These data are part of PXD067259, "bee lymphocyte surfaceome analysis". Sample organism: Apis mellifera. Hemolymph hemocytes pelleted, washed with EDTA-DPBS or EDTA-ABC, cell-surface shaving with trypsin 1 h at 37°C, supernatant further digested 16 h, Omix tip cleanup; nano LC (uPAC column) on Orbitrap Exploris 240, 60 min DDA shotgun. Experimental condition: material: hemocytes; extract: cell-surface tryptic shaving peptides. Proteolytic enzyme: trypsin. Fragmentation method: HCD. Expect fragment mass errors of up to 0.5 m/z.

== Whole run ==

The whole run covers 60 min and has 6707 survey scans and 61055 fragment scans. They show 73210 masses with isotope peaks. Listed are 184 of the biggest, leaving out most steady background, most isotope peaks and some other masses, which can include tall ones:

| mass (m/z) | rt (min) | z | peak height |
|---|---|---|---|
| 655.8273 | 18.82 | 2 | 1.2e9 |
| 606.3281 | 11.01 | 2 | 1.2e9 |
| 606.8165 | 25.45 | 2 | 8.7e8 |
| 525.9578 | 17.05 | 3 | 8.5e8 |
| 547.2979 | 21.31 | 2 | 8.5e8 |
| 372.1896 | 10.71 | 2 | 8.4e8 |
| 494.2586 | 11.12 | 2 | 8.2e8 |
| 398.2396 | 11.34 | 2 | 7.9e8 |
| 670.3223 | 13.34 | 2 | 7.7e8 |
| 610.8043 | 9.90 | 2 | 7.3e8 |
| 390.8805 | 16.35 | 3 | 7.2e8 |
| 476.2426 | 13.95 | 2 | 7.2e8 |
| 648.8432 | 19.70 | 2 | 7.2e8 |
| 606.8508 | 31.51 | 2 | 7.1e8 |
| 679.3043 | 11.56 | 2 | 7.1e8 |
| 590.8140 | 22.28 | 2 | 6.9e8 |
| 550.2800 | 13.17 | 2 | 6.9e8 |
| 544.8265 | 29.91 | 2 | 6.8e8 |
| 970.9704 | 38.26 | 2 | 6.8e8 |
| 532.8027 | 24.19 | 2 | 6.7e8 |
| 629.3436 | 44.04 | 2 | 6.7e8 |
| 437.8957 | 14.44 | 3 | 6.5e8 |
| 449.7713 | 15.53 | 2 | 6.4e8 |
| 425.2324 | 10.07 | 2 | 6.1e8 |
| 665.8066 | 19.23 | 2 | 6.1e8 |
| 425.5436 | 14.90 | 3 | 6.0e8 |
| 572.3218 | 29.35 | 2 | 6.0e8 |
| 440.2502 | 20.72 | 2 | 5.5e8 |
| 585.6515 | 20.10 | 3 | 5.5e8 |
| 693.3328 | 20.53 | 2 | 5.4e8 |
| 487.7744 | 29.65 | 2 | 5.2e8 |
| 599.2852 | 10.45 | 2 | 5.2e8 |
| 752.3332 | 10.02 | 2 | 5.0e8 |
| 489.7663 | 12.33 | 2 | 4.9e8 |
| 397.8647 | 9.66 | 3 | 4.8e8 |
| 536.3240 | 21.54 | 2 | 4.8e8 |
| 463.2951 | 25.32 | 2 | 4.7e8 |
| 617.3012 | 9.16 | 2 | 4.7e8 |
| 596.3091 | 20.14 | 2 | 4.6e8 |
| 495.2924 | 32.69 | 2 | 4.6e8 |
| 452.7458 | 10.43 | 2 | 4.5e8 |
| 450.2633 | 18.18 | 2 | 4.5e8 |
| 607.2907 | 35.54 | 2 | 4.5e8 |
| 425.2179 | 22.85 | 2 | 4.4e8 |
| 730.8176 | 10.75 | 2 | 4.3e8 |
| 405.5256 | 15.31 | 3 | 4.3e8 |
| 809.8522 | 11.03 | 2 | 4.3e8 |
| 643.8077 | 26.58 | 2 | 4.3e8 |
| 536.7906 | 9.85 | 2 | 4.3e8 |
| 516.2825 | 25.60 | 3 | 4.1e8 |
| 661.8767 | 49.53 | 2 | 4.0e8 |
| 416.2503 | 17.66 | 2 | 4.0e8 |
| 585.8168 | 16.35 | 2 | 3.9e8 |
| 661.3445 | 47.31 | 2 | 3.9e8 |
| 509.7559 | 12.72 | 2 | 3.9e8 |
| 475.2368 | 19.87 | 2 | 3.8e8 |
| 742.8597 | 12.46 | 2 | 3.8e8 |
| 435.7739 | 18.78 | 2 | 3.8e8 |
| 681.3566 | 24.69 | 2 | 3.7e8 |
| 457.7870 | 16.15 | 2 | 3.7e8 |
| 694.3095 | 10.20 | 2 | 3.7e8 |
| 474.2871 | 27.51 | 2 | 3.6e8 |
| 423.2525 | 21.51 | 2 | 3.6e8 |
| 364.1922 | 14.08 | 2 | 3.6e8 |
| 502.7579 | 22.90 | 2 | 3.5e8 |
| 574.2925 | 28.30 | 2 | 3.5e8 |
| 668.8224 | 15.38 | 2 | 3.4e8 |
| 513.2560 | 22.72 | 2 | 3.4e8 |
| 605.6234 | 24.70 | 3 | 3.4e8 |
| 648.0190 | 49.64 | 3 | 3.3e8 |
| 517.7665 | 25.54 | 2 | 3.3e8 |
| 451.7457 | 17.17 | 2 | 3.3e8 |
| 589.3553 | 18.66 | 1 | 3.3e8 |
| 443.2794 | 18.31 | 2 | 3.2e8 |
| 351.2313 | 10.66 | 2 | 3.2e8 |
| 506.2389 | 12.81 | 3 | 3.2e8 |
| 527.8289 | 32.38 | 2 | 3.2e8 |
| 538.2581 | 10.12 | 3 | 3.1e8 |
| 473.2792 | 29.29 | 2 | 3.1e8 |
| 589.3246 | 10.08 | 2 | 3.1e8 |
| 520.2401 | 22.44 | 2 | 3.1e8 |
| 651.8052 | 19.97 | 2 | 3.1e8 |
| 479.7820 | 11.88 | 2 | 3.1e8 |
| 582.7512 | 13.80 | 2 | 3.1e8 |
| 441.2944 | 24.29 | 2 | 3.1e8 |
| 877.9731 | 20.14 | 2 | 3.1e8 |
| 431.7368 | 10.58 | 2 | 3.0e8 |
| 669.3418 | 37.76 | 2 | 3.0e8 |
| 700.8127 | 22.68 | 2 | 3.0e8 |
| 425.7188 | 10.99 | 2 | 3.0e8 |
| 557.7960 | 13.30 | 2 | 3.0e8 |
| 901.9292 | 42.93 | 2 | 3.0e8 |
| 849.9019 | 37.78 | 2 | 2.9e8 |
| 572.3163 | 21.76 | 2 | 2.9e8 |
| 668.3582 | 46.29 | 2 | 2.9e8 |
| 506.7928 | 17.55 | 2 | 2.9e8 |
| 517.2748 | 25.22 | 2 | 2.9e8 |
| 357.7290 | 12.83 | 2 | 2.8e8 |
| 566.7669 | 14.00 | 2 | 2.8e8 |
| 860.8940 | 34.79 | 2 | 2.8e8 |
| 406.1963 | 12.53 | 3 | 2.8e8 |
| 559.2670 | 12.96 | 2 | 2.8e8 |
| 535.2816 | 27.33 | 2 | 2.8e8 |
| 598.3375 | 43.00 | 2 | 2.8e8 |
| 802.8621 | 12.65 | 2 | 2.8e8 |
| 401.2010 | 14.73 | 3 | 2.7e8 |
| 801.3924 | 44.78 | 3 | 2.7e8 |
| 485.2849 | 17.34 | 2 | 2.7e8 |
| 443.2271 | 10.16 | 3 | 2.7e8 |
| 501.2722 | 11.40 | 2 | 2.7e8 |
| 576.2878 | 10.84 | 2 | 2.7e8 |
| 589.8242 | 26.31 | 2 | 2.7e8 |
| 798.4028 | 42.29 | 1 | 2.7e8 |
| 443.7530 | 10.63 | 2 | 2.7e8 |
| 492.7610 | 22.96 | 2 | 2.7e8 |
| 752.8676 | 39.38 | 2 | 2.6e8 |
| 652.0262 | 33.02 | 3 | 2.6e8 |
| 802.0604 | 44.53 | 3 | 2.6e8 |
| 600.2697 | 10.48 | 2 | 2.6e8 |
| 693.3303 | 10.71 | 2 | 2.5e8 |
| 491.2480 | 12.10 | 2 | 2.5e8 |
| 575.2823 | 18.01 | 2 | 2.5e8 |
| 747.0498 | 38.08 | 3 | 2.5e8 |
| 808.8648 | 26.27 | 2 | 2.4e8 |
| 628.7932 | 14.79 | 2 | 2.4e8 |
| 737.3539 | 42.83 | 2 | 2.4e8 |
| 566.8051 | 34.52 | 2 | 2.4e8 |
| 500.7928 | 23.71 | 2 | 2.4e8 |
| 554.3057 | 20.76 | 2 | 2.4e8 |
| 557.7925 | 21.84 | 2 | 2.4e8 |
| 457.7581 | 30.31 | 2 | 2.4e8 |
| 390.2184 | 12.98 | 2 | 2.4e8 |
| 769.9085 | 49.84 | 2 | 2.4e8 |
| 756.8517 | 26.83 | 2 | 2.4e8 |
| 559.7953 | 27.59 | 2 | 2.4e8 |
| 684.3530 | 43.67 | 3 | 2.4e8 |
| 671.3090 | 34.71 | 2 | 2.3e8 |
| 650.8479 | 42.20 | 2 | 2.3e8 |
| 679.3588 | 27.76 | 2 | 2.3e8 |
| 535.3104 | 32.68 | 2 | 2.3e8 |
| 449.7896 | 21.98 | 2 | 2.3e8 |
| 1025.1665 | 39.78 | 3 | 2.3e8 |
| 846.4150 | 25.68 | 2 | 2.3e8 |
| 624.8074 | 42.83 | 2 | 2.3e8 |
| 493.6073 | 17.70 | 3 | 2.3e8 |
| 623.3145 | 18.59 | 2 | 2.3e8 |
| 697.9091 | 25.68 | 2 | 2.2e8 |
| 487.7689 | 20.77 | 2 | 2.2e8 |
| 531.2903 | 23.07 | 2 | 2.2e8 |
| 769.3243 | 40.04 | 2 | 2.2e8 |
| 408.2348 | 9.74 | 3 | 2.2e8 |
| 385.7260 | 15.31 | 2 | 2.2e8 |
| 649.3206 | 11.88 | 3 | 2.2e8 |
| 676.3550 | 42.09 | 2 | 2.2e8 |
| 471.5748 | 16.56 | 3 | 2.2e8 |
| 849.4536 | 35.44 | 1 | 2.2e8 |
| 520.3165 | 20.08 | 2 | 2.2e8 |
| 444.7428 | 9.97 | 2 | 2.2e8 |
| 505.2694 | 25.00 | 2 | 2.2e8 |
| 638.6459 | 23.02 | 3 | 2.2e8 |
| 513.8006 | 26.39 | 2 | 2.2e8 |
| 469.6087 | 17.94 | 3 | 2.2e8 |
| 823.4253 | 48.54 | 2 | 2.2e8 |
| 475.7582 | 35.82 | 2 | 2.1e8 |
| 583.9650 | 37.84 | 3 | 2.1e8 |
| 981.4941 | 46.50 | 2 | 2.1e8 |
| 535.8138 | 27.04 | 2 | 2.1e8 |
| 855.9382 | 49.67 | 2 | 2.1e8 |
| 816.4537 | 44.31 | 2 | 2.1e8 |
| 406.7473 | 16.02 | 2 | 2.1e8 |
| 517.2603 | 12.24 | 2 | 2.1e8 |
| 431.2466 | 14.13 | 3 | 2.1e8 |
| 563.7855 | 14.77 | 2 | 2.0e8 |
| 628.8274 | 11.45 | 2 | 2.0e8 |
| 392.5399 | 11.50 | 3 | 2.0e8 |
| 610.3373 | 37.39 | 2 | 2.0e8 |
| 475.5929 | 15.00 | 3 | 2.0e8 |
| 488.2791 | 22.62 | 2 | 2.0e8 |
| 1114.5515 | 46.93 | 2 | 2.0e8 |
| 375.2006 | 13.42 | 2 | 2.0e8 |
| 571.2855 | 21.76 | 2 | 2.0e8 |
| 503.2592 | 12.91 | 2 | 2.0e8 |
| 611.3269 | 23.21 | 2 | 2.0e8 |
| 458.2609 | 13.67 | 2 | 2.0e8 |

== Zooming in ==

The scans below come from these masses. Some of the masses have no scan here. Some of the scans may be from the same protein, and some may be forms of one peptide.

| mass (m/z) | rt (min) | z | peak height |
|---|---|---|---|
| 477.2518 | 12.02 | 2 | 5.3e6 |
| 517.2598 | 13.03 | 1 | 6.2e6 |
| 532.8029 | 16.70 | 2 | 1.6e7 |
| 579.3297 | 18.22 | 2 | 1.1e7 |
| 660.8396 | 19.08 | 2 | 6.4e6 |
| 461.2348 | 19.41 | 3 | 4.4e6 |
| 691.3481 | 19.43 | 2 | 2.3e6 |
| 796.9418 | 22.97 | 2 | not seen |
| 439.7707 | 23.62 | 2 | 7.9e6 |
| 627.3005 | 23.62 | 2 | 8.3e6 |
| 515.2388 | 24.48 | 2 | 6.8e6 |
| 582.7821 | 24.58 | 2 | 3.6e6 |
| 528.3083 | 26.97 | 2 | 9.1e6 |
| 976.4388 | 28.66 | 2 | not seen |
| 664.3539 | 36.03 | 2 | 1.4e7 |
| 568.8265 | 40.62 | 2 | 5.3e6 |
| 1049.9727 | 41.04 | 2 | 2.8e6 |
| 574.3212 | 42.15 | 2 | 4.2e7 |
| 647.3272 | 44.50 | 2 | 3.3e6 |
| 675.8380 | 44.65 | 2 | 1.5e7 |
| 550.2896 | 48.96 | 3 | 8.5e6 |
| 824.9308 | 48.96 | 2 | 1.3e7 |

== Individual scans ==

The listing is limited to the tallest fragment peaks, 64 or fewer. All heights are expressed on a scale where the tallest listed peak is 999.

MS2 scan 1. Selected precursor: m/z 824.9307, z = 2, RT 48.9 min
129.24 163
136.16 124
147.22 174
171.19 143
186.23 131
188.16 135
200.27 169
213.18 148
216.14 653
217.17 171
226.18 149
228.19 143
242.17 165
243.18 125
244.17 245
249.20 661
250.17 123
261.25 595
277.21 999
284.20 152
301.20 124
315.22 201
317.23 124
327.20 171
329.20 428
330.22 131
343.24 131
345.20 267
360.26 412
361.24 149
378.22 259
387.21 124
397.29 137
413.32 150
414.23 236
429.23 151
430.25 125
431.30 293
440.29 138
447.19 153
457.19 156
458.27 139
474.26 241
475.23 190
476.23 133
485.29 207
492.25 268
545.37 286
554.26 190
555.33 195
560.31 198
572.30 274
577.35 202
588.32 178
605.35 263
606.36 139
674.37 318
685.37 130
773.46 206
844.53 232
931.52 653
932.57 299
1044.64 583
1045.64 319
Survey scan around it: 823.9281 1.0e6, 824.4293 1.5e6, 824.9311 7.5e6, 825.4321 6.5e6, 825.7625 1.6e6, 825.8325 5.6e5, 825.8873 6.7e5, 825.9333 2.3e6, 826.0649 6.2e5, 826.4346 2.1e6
Assignments: y1 147.22, y2 261.25, y3 360.26, y4 431.30, y5 545.37, y6 674.37, y7 773.46, y7(2+) 387.21, y8 844.53, y9 931.52, y10 1044.64, b2 277.21, b3 378.22, b4 492.25, b5 605.35, y1-18 129.24, y2-17 244.17, y3-17 343.24, y4-18 413.32, b4-18 474.26, b5-17 588.32, a2 249.20, a5 577.35, b5 13C 606.36, y9 13C 932.57, y10 13C 1045.64
Best candidate: FETNIISAVENAVNK - almost certain, 99%
Source protein: Hydroxysteroid dehydrogenase-like protein 2 (552717, A0A7M7RBB3)

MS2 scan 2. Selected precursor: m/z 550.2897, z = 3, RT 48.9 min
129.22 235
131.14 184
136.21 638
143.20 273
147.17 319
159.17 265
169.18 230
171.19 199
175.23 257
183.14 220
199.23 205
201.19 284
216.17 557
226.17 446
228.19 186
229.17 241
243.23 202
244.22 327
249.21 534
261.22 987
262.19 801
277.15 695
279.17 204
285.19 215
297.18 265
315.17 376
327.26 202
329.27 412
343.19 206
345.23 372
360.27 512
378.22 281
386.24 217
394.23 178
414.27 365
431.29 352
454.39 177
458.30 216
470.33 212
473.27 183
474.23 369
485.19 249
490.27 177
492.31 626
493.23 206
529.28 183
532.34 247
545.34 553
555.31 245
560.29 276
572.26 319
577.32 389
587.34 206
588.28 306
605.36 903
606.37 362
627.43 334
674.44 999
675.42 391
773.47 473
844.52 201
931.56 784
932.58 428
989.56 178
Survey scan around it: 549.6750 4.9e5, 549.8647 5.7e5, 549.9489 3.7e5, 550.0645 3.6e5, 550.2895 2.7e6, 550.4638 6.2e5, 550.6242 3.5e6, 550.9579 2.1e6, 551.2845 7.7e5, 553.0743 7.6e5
The same neutral mass as scan 1, at another charge and at about the same time. Recurring here: that scan's y2, y3, y4, y5, y6, y7, y8 and y9.
Assignments: y1 147.17, y2 261.22, y2(2+) 131.14, y3 360.27, y4 431.29, y4(2+) 216.17, y5 545.34, y6 674.44, y7 773.47, y8 844.52, y9 931.56, b2 277.15, b3 378.22, b4 492.31, b5 605.36, y1-18 129.22, y2-18 243.23, b4-18 474.23, b5-18 587.34, b5-17 588.28, b7-18(2+) 394.23, a2 249.21, b4 13C 493.23, b5 13C 606.37, y6 13C 675.42, y9 13C 932.58
Best candidate: FETNIISAVENAVNK - almost certain, 99%
Source protein: Hydroxysteroid dehydrogenase-like protein 2 (552717, A0A7M7RBB3)

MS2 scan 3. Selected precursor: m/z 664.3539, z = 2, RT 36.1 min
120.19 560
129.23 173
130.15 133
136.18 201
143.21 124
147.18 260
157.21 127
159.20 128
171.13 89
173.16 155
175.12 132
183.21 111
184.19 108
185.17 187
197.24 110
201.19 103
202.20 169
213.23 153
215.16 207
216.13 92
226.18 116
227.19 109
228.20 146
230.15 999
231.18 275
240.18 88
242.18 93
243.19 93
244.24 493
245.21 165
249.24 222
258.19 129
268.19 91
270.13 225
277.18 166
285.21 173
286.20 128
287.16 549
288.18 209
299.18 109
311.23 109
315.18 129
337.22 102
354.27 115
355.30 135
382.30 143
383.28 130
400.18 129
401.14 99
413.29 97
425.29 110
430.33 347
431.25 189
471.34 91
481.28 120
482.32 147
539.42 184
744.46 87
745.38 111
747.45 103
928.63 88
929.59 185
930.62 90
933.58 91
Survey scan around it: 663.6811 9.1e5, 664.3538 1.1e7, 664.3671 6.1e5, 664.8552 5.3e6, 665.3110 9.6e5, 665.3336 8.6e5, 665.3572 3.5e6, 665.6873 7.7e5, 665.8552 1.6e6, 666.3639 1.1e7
Assignments: y1 147.18, y2 244.24, y3 430.33, y6 744.46, y8 928.63, b2 230.15, b3 287.16, b4 400.18, b5 471.34, y2-18 226.18, y3-17 413.29, b3-17 270.13, b4-18 382.30, a2 202.20, W immonium 159.20
Best candidate: NDGIAINTVWPK - almost certain, 99%
Source protein: Hydroxysteroid dehydrogenase-like protein 2 (552717, A0A7M7RBB3)

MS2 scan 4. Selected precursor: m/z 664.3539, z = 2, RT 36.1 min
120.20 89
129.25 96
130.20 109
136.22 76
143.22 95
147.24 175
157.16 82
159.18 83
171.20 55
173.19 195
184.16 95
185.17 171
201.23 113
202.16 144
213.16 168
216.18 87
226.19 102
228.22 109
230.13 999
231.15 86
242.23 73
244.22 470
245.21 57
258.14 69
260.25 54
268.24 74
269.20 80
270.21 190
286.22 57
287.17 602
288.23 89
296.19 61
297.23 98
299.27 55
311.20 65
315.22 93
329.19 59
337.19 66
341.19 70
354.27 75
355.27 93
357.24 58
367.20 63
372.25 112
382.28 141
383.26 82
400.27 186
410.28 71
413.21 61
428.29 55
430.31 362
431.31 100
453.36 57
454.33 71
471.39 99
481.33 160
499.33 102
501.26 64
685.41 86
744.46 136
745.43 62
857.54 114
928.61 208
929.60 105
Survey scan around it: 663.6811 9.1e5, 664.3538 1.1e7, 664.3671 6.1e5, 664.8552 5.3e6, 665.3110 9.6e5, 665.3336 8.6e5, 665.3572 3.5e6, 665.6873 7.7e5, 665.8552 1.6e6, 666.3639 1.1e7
Same precursor as scan 3 and at about the same time. Recurring here: scan 3's b3, b4, b5, y1, y2, y3, y6 and y8.
Assignments: y1 147.24, y2 244.22, y3 430.31, y6 744.46, y7 857.54, y8 928.61, b2 230.13, b3 287.17, b4 400.27, b5 471.39, y1-18 129.25, y2-18 226.19, y3-17 413.21, b2-17 213.16, b3-18 269.20, b3-17 270.21, b4-18 382.28, b5-18 453.36, b5-17 454.33, a2 202.16, a4 372.25, W immonium 159.18, y3 13C 431.31, y6 13C 745.43, y8 13C 929.60
Best candidate: NDGIAINTVWPK - almost certain, 99%
Source protein: Hydroxysteroid dehydrogenase-like protein 2 (552717, A0A7M7RBB3)

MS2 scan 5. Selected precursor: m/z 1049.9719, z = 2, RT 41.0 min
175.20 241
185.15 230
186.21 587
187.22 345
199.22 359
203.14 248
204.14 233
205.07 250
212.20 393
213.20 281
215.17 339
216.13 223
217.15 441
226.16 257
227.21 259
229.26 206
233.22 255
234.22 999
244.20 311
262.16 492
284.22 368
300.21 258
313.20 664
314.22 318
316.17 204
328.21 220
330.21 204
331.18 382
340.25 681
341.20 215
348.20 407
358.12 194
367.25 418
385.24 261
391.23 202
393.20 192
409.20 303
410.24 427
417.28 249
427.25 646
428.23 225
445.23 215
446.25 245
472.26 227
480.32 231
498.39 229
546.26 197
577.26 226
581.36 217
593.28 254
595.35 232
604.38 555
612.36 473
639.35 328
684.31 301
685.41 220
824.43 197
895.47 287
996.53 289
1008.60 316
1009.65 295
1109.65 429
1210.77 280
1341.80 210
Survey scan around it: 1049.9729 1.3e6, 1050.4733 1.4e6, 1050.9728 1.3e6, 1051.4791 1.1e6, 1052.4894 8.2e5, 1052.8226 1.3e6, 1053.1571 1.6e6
Assignments: y2 313.20, y3 427.25, b2 186.21, b6 612.36, b8 824.43, b9 895.47, b10 996.53, b11 1109.65, b12 1210.77, b13 1341.80, y3-18 409.20, y3-17 410.24, b6-17 595.35, y3 13C 428.23
Best candidate: GKPNQSPDATLTMDSENFF - almost certain, 99%
Source protein: Hydroxysteroid dehydrogenase-like protein 2 (552717, A0A7M7RBB3)

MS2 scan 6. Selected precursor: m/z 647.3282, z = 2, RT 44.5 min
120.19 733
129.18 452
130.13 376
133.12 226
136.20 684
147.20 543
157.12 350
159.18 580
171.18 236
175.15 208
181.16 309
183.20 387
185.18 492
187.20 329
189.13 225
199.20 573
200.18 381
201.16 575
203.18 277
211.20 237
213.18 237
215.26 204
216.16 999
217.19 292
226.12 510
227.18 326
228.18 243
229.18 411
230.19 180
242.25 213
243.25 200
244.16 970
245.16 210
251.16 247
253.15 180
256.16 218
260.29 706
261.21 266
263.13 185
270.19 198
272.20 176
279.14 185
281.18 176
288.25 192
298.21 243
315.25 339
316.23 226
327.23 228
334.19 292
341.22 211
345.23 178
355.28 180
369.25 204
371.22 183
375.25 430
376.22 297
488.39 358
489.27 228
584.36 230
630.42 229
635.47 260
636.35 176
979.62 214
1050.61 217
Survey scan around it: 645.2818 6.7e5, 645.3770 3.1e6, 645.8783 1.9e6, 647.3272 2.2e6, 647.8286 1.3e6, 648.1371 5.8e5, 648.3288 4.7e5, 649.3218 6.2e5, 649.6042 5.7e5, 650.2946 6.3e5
Assignments: y1 147.20, y2 260.29, y3 375.25, y4 488.39, y5 635.47, y8 979.62, y9 1050.61, b2 244.16, b3 315.25, y1-18 129.18, y2-18 242.25, b2-18 226.12, b3-17 298.21, b4-17 355.28, a2 216.16, F immonium 120.19, W immonium 159.18
Best candidate: NEAGTWFLDLK - almost certain, 99%
Source protein: Hydroxysteroid dehydrogenase-like protein 2 (552717, A0A7M7RBB3)

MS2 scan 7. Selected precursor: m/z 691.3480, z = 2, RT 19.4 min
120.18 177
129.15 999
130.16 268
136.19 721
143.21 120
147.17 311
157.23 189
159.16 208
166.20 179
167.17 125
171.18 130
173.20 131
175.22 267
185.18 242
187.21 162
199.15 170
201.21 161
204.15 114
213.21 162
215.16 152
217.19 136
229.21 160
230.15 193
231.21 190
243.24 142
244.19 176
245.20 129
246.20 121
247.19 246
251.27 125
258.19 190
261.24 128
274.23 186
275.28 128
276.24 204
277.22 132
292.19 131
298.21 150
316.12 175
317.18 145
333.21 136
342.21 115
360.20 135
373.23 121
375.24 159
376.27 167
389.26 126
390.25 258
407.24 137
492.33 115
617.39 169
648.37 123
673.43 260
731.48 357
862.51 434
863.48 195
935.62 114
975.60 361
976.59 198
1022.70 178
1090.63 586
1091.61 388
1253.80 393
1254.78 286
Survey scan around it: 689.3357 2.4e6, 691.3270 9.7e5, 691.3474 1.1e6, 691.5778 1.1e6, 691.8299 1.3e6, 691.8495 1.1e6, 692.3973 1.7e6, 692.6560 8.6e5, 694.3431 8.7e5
Assignments: y1 175.22, y2 276.24, y5 617.39, y6 731.48, y7 862.51, y8 975.60, y9 1090.63, y10 1253.80, b2 292.19, b3 407.24, y1-18 157.23, y3-17 373.23, b2-18 274.23, b3-18 389.26, a4 492.33, y3 or b3-17 390.25, Y immonium 136.19, y7 13C 863.48, y8 13C 976.59, y9 13C 1091.61, y10 13C 1254.78
Best candidate: KYDLMNNINTR - almost certain, 99%
Source protein: Hydroxysteroid dehydrogenase-like protein 2 (552717, A0A7M7RBB3)

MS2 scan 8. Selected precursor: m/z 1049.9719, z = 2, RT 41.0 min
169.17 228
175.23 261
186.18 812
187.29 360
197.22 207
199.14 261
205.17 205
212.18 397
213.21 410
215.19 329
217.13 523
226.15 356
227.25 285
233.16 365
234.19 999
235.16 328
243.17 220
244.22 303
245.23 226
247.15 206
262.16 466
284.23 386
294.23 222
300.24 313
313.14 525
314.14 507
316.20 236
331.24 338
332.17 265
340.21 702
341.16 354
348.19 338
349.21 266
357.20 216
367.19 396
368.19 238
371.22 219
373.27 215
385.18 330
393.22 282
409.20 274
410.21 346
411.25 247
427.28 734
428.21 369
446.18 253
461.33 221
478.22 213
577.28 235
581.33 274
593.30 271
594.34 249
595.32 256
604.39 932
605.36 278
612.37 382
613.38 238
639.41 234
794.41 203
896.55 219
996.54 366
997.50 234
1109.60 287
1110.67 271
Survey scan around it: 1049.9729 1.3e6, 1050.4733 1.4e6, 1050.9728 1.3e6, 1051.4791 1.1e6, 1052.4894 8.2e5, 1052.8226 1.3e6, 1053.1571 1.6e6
The same precursor as scan 5 and at about the same time. The peaks in common include scan 5's b2, b6, b10, b11, y2 and y3.
Assignments: y2 313.14, y3 427.28, b2 186.18, b6 612.37, b10 996.54, b11 1109.60, y3-18 409.20, b2-17 169.17, b6-17 595.32, b10 13C 997.50
Best candidate: GKPNQSPDATLTMDSENFF - highly likely, 90%
Source protein: Hydroxysteroid dehydrogenase-like protein 2 (552717, A0A7M7RBB3)

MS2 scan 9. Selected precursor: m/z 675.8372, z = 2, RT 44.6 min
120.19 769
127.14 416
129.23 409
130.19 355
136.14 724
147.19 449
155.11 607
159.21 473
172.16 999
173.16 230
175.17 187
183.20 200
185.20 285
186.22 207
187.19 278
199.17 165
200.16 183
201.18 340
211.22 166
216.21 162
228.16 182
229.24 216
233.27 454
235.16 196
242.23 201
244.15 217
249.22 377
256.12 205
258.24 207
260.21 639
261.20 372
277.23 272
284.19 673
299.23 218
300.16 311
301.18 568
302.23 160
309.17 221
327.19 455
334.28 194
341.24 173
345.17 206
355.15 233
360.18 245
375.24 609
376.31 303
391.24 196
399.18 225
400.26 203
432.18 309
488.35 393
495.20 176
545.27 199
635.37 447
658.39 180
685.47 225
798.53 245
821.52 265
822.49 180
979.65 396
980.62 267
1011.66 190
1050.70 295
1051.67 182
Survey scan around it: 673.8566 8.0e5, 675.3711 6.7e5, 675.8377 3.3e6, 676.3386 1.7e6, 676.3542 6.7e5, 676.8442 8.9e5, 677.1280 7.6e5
Relative to scan 6, the neutral mass is about 57.02 Da heavier. Shared peaks include that scan's y1, y2, y3, y4, y5, y8 and y9. Shifted by that mass: scan 6's b2 to 301.18 (b3 here).
Assignments: y1 147.19, y2 260.21, y3 375.24, y4 488.35, y5 635.37, y6 821.52, y8 979.65, y9 1050.70, b2 172.16, b3 301.18, y1-18 129.23, y2-18 242.23, b2-17 155.11, b3-17 284.19, b4-17 355.15, F immonium 120.19, W immonium 159.21, y6 13C 822.49, y8 13C 980.62, y9 13C 1051.67
Best candidate: GNEAGTWFLDLK - almost certain, 99%
Source protein: Hydroxysteroid dehydrogenase-like protein 2 (552717, A0A7M7RBB3)

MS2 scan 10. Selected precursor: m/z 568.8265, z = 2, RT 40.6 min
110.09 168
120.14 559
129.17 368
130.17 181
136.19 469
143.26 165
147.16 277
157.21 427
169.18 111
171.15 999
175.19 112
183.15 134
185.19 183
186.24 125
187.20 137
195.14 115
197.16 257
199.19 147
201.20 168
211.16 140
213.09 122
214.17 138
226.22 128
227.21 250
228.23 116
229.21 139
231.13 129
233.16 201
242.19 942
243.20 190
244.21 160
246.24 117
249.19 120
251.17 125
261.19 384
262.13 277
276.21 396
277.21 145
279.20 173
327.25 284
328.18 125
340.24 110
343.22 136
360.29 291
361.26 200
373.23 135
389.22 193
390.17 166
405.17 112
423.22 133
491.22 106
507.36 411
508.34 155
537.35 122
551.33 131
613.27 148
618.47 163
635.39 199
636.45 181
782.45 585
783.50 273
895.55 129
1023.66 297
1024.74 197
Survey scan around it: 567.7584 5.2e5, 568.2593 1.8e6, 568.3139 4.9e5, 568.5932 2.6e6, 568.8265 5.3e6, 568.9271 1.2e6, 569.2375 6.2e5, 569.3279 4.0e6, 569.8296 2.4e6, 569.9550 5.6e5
Assignments: y1 147.16, y2 246.24, y3 360.29, y4 507.36, y5 635.39, y6 782.45, y7 895.55, y9 1023.66, b2 171.15, b3 242.19, y1-18 129.17, y2-17 229.21, y3-17 343.22, a3 214.17, a4 327.25, F immonium 120.14, y4 13C 508.34, y6 13C 783.50, y9 13C 1024.74
Best candidate: IGAIFQFNVK - almost certain, 99%
Source protein: Hydroxysteroid dehydrogenase-like protein 2 (552717, A0A7M7RBB3)

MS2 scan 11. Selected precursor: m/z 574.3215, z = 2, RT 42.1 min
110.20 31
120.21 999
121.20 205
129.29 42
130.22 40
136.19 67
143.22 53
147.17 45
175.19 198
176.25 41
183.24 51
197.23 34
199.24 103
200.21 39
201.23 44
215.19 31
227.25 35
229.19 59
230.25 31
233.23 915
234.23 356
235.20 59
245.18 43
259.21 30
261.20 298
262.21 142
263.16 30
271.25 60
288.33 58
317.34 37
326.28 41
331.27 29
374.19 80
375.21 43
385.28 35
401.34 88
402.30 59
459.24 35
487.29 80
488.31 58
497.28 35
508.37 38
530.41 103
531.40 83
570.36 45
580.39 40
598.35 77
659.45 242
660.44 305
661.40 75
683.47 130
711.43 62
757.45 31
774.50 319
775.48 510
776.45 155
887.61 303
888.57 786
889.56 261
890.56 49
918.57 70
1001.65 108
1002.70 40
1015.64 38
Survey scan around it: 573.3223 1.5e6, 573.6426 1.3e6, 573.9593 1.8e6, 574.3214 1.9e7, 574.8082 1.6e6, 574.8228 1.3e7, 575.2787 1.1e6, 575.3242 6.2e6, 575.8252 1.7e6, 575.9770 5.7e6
Assignments: y1 175.19, y2 288.33, y3 401.34, y4 530.41, y5 659.45, y6 774.50, y7 887.61, b2 261.20, b3 374.19, y2-17 271.25, y6-17 757.45, a2 233.23
Best candidate: FLIDEEILR - almost certain, 99%
Source protein: Hydroxysteroid dehydrogenase-like protein 2 (552717, A0A7M7RBB3)

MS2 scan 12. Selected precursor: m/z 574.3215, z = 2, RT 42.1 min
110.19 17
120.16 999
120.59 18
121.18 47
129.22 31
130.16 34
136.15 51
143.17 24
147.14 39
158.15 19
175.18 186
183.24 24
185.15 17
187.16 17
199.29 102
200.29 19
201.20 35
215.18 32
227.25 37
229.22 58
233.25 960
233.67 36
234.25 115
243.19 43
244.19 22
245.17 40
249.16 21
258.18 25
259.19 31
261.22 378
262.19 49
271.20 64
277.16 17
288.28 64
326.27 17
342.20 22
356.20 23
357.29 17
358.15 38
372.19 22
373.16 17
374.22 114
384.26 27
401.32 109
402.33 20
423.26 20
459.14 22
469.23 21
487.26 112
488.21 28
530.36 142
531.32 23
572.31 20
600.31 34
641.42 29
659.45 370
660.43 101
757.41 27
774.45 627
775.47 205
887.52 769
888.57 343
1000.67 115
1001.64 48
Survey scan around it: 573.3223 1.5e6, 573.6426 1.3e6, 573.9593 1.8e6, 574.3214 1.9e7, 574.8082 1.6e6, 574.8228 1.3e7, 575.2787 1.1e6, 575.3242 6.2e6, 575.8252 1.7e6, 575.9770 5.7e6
Same precursor as scan 11 and at about the same time. Recurring here: scan 11's b3, y1, y2, y3, y4, y5, y6 and y7.
Assignments: y1 175.18, y2 288.28, y3 401.32, y4 530.36, y5 659.45, y6 774.45, y7 887.52, y8 1000.67, b2 261.22, b3 374.22, y2-17 271.20, y3-17 384.26, y5-18 641.42, y6-17 757.41, b2-18 243.19, b3-18 356.20, b5-18 600.31, a2 233.25, y3 13C 402.33, y4 13C 531.32, y5 13C 660.43, y6 13C 775.47, y7 13C 888.57, y8 13C 1001.64
Best candidate: FLIDEEILR - almost certain, 99%
Source protein: Hydroxysteroid dehydrogenase-like protein 2 (552717, A0A7M7RBB3)

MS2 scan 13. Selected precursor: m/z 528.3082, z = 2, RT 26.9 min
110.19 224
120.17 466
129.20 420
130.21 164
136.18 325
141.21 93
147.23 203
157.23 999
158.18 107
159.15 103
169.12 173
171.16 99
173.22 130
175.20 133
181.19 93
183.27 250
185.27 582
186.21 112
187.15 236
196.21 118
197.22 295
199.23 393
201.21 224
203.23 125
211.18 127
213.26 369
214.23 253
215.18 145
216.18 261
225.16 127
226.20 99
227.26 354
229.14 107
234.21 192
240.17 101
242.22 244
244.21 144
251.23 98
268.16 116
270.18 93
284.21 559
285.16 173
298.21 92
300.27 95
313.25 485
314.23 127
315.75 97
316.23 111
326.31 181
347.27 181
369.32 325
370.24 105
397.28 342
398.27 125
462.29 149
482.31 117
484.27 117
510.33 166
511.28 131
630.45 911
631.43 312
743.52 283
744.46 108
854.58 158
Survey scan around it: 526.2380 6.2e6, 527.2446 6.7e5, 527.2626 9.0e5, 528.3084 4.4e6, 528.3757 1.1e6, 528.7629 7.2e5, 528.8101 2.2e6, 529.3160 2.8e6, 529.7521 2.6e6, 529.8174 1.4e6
Assignments: y1 147.23, y2 234.21, y3 347.27, y4 462.29, y6 630.45, y6(2+) 315.75, y7 743.52, b2 185.27, b3 313.25, y1-18 129.20, y2-18 216.18, y8-17 854.58, a2 157.23, y6 13C 631.43, y7 13C 744.46
Best candidate: ALQLPADISK - almost certain, 99%
Source protein: Serine protease inhibitor 88Ea isoform X1 (413749, A0A7M7LMV8)

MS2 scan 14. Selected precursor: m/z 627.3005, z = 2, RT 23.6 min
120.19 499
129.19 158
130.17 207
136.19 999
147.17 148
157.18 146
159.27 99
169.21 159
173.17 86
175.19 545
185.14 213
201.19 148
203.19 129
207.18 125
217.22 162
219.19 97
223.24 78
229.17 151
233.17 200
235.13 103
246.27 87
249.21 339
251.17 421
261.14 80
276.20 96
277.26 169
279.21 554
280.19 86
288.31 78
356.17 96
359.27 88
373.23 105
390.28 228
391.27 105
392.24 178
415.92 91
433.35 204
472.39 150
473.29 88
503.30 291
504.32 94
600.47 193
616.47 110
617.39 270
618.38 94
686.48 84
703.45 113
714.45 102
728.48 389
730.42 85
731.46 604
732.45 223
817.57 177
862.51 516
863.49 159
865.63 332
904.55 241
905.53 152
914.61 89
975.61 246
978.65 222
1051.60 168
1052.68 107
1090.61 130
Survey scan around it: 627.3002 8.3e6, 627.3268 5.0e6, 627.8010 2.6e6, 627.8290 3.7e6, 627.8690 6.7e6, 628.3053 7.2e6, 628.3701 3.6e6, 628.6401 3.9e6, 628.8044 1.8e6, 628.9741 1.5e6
Relative to scan 7, this peptide measures about 128.09 Da lighter. The peaks in common include that scan's y1, y2, y5, y6, y7, y8 and y9. Moved by the same mass: scan 7's b3 to 279.21 (b2 here).
Assignments: y1 175.19, y2 276.20, y3 390.28, y4 503.30, y5 617.39, y6 731.46, y7 862.51, y8 975.61, y9 1090.61, b2 279.21, b3 392.24, b8 978.65, y1-18 157.18, y3-17 373.23, y6-17 714.45, b2-18 261.14, a2 251.17, a9 1051.60, y4 13C 504.32, y6 13C 732.45, y7 13C 863.49
Best candidate: YDLMNNINTR - almost certain, 99%
Source protein: Hydroxysteroid dehydrogenase-like protein 2 (552717, A0A7M7RBB3)

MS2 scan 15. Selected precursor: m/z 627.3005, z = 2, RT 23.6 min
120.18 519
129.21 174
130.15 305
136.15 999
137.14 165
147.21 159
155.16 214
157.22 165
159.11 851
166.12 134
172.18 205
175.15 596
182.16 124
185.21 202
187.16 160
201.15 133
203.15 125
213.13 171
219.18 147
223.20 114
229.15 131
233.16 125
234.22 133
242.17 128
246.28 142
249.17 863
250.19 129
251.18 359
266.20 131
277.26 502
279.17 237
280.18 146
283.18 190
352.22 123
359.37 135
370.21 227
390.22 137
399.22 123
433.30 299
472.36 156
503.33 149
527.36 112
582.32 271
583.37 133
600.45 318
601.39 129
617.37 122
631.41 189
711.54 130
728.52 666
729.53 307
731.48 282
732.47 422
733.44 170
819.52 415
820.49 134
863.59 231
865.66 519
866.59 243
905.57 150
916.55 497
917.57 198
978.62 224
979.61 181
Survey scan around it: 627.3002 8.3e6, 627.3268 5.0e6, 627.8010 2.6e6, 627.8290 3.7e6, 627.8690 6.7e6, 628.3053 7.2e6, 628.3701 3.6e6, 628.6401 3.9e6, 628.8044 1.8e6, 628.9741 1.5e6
The same precursor as scan 14 and at about the same time. Recurring here: scan 14's b2, b8, y1, y3, y4, y5 and y6.
Assignments: y1 175.15, y3 390.22, y4 503.33, y5 617.37, y6 731.48, b2 279.17, b8 978.62, y1-18 157.22, a2 251.18
Best candidate: YDLMNNINTR - almost certain, 99%
Source protein: Hydroxysteroid dehydrogenase-like protein 2 (552717, A0A7M7RBB3)

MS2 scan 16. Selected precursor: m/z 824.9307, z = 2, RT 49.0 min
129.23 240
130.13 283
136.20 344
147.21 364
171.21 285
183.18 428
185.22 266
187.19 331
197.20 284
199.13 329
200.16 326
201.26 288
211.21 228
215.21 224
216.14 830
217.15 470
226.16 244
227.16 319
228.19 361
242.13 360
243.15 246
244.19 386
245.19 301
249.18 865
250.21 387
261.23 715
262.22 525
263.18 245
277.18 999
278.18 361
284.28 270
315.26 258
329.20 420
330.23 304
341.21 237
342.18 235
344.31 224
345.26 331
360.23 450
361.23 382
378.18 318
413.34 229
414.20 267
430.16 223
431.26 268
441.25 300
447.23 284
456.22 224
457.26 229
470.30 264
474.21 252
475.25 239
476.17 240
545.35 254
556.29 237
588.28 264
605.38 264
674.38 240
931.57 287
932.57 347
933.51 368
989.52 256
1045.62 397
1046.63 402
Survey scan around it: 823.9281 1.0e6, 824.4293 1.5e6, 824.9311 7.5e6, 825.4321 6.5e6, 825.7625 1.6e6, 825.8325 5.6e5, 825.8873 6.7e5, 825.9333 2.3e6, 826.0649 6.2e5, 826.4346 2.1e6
Same precursor as scan 1 and at about the same time. Recurring here: scan 1's b5, y1, y2, y3, y4, y5, y6 and y9.
Assignments: y1 147.21, y2 261.23, y3 360.23, y4 431.26, y5 545.35, y6 674.38, y9 931.57, b2 277.18, b3 378.18, b5 605.38, y1-18 129.23, y1-17 130.13, y4-18 413.34, b4-18 474.21, b5-17 588.28, a2 249.18
Best candidate: FETNIISAVENAVNK - almost certain, 99%
Source protein: Hydroxysteroid dehydrogenase-like protein 2 (552717, A0A7M7RBB3)

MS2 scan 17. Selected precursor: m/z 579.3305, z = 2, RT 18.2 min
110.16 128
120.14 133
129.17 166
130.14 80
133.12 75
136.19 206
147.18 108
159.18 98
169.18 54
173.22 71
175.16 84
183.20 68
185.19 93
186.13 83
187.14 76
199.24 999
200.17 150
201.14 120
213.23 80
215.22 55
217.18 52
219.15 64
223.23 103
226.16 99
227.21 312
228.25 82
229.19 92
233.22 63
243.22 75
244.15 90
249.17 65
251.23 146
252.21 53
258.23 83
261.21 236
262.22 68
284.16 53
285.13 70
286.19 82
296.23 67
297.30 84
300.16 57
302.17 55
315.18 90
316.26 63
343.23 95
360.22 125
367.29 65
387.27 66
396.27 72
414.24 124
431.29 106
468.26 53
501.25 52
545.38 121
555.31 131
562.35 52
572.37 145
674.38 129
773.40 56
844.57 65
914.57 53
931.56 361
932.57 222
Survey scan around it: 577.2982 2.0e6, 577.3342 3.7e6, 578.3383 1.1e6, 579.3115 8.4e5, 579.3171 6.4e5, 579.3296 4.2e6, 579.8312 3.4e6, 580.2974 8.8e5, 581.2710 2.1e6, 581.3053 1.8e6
Relative to scan 1, this peptide measures about 491.20 Da lighter. Recurring here: that scan's y3, y4, y5, y6, y7, y7(2+), y8 and y9.
Assignments: y1 147.18, y2 261.21, y3 360.22, y4 431.29, y5 545.38, y6 674.38, y7 773.40, y7(2+) 387.27, y8 844.57, y9 931.56, b2 227.21, y1-18 129.17, y2-18 243.22, y2-17 244.15, y3-17 343.23, y4-17 414.24, y9-17 914.57, b3-18 296.23, b4-18 367.29, a2 199.24, a3 286.19, y9 13C 932.57
Best candidate: IISAVENAVNK - almost certain, 99%
Source protein: Hydroxysteroid dehydrogenase-like protein 2 (552717, A0A7M7RBB3)

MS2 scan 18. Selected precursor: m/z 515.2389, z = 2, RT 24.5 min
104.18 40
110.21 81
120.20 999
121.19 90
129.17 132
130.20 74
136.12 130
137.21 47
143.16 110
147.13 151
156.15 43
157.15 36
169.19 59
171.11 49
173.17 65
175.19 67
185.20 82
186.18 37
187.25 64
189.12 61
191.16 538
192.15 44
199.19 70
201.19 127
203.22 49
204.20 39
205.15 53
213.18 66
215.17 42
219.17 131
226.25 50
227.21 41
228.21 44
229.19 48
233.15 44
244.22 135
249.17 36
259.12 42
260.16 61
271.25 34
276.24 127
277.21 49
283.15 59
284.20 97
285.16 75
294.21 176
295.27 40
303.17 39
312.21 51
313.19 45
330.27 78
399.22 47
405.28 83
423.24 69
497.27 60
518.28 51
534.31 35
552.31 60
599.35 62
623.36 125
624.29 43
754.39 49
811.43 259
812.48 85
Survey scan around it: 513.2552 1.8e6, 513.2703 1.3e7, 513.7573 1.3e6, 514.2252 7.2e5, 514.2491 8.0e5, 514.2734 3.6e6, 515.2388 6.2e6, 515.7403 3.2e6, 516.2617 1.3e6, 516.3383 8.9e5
Assignments: y1 147.13, y2 294.21, y3 423.24, y4 552.31, y5 623.36, y5(2+) 312.21, y6 754.39, y7 811.43, b2 219.17, y1-18 129.17, y3-18 405.28, y4-18 534.31, b2-18 201.19, a2 191.16, b3 or y2-18 276.24, M immonium 104.18, F immonium 120.20, y5 13C 624.29, y7 13C 812.48
Best candidate: AFGMAEEFK - almost certain, 99%
Source protein: Hydroxysteroid dehydrogenase-like protein 2 (552717, A0A7M7RBB3)

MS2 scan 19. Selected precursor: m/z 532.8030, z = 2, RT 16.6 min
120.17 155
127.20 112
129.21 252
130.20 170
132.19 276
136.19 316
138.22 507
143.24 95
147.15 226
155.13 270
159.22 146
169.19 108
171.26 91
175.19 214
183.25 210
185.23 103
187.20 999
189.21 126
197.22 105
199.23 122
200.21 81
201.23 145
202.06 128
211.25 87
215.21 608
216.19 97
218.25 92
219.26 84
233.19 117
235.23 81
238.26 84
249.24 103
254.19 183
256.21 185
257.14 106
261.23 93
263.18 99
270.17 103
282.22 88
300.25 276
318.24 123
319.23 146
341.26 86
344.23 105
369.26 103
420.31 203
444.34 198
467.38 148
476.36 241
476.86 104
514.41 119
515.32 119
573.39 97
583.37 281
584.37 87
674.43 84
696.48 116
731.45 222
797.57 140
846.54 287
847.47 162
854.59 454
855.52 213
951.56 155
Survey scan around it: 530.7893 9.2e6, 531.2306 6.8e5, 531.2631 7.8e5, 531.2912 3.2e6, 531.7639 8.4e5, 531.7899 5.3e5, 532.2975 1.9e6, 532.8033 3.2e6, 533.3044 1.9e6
Assignments: y1 147.15, y2 218.25, y3 319.23, y4 420.31, y5 583.37, y6 696.48, y7 797.57, y8 854.59, y9 951.56, y9(2+) 476.36, b2 211.25, b4 369.26, a2 183.25, a4 341.26, Y immonium 136.19, y5 13C 584.37, y8 13C 855.52
Best candidate: LPGTIYTTAK - almost certain, 99%
Source protein: Hydroxysteroid dehydrogenase-like protein 2 (552717, A0A7M7RBB3)

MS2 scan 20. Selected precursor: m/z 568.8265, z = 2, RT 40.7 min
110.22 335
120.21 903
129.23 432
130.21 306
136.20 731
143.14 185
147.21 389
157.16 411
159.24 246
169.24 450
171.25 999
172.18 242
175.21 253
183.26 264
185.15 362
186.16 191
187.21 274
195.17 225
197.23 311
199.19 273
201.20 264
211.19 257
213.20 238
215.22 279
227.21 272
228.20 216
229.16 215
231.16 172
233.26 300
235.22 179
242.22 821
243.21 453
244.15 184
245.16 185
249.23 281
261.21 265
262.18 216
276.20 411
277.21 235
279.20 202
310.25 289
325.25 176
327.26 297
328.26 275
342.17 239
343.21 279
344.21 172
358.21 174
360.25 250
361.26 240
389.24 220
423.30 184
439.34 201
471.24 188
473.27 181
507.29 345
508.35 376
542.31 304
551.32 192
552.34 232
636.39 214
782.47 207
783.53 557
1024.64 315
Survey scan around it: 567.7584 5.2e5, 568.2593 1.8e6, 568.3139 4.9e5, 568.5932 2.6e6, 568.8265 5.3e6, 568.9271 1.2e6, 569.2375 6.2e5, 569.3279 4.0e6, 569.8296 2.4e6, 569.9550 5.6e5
The same precursor as scan 10 and at about the same time. Recurring here: scan 10's b2, b3, y1, y3, y4 and y6.
Assignments: y1 147.21, y3 360.25, y4 507.29, y6 782.47, b2 171.25, b3 242.22, y1-18 129.23, y3-17 343.21, a2 143.14, a4 327.26, F immonium 120.21
Best candidate: IGAIFQFNVK - almost certain, 99%
Source protein: Hydroxysteroid dehydrogenase-like protein 2 (552717, A0A7M7RBB3)

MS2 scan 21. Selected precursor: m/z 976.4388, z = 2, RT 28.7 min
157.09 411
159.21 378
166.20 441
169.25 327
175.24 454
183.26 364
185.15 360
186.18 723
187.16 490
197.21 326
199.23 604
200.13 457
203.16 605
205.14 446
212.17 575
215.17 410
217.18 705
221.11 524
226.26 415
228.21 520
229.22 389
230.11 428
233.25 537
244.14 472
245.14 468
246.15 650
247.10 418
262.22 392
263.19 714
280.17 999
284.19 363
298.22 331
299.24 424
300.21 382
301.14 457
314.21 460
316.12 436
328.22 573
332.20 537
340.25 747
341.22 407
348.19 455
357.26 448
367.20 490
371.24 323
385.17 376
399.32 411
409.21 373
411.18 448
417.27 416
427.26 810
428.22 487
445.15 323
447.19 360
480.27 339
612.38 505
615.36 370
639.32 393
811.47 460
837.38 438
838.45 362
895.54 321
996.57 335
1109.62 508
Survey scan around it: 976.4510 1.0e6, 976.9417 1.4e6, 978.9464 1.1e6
Relative to scan 5, this peptide measures about 147.07 Da lighter. Recurring here: that scan's b2, b6, b9, b10 and b11. Moved by the same mass: that scan's y2 to 166.20 (y1 here), y3 to 280.17 (y2 here).
Assignments: y1 166.20, y2 280.17, y3 409.21, b2 186.18, b6 612.38, b9 895.54, b10 996.57, b11 1109.62, y2-18 262.22
Best candidate: GKPNQSPDATLTMDSENF - highly likely, 90%
Source protein: Hydroxysteroid dehydrogenase-like protein 2 (552717, A0A7M7RBB3)

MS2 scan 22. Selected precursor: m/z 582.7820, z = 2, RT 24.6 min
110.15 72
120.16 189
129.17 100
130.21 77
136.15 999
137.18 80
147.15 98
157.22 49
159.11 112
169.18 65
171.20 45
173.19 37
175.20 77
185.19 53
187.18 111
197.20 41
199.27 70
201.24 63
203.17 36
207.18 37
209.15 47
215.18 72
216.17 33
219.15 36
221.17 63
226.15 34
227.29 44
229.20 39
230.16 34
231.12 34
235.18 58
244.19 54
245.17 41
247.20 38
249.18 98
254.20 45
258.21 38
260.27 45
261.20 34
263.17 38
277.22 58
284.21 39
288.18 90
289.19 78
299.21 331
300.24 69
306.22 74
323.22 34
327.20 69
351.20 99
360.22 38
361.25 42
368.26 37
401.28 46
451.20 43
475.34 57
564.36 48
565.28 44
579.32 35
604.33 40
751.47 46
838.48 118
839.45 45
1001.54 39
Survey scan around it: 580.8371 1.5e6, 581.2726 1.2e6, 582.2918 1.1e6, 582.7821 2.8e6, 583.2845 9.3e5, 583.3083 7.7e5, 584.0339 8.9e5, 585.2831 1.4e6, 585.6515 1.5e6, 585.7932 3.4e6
Assignments: y1 147.15, y2 260.27, y3 361.25, y4 475.34, y5 604.33, y6 751.47, y7 838.48, b2 327.20, y1-18 129.17, a2 299.21, F immonium 120.16, y7 13C 839.45
Best candidate: YYSFENTLK - almost certain, 99%
Source protein: Serine protease inhibitor 88Ea isoform X1 (413749, A0A7M7LMV8)

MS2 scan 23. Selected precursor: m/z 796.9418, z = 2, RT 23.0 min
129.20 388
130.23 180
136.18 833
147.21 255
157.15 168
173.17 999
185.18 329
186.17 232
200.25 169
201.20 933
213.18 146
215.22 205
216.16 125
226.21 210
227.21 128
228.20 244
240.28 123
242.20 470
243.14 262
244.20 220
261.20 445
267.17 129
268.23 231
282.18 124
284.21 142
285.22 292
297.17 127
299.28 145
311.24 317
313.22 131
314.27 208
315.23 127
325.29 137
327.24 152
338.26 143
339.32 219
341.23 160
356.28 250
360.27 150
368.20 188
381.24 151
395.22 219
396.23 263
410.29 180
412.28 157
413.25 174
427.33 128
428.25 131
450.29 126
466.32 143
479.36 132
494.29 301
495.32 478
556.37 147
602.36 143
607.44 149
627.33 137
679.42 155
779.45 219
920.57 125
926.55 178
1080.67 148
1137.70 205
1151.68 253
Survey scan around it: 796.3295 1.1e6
Assignments: y1 147.21, y2 261.20, y3 360.27, y5 602.36, y7(2+) 427.33, y9 1080.67, y10 1151.68, b2 201.20, b3 314.27, b6 627.33, y1-18 129.20, b5-18 495.32, a2 173.17
Best candidate: TVIQANLNHELVNK - almost certain, 99%
Source protein: Hydroxysteroid dehydrogenase-like protein 2 (552717, A0A7M7RBB3)

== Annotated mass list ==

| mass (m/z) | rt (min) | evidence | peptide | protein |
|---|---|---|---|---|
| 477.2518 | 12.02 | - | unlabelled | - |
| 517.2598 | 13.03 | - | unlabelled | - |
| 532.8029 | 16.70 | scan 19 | LPGTIYTTAK | Hydroxysteroid dehydrogenase-like protein 2 (A0A7M7RBB3) |
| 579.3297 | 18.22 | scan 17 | IISAVENAVNK | Hydroxysteroid dehydrogenase-like protein 2 (A0A7M7RBB3) |
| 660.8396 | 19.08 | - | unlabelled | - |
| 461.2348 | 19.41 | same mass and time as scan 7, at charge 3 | KYDLMNNINTR | Hydroxysteroid dehydrogenase-like protein 2 (A0A7M7RBB3) |
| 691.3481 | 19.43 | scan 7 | KYDLMNNINTR | Hydroxysteroid dehydrogenase-like protein 2 (A0A7M7RBB3) |
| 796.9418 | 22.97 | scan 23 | TVIQANLNHELVNK | Hydroxysteroid dehydrogenase-like protein 2 (A0A7M7RBB3) |
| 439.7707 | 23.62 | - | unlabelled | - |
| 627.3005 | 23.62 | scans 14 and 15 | YDLMNNINTR | Hydroxysteroid dehydrogenase-like protein 2 (A0A7M7RBB3) |
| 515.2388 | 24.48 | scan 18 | AFGMAEEFK | Hydroxysteroid dehydrogenase-like protein 2 (A0A7M7RBB3) |
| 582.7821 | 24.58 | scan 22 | YYSFENTLK | Serine protease inhibitor 88Ea isoform X1 (A0A7M7LMV8) |
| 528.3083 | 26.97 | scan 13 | ALQLPADISK | Serine protease inhibitor 88Ea isoform X1 (A0A7M7LMV8) |
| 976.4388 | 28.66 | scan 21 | GKPNQSPDATLTMDSENF | Hydroxysteroid dehydrogenase-like protein 2 (A0A7M7RBB3) |
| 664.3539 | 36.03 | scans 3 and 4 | NDGIAINTVWPK | Hydroxysteroid dehydrogenase-like protein 2 (A0A7M7RBB3) |
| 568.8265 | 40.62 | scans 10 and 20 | IGAIFQFNVK | Hydroxysteroid dehydrogenase-like protein 2 (A0A7M7RBB3) |
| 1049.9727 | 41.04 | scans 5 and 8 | GKPNQSPDATLTMDSENFF | Hydroxysteroid dehydrogenase-like protein 2 (A0A7M7RBB3) |
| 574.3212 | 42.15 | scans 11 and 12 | FLIDEEILR | Hydroxysteroid dehydrogenase-like protein 2 (A0A7M7RBB3) |
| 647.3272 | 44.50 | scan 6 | NEAGTWFLDLK | Hydroxysteroid dehydrogenase-like protein 2 (A0A7M7RBB3) |
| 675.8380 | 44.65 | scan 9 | GNEAGTWFLDLK | Hydroxysteroid dehydrogenase-like protein 2 (A0A7M7RBB3) |
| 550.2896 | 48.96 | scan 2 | FETNIISAVENAVNK | Hydroxysteroid dehydrogenase-like protein 2 (A0A7M7RBB3) |
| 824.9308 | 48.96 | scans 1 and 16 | FETNIISAVENAVNK | Hydroxysteroid dehydrogenase-like protein 2 (A0A7M7RBB3) |

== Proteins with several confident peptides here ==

- Scans 1, 2, 3, 4, 5, 6, 7, 8, 9, 10, 11, 12, 14, 15, 16, 17, 18, 19, 20, 21 and 23: 14 peptides of Hydroxysteroid dehydrogenase-like protein 2 (552717, A0A7M7RBB3). These scans cover residues 49-58, 76-90, 116-126, 178-198, 242-250, 310-345 and 354-372 of its 413 residues.
- Scans 13 and 22: 2 peptides of Serine protease inhibitor 88Ea isoform X1 (413749, A0A7M7LMV8). These scans cover residues 99-108 and 114-122 of its 451 residues.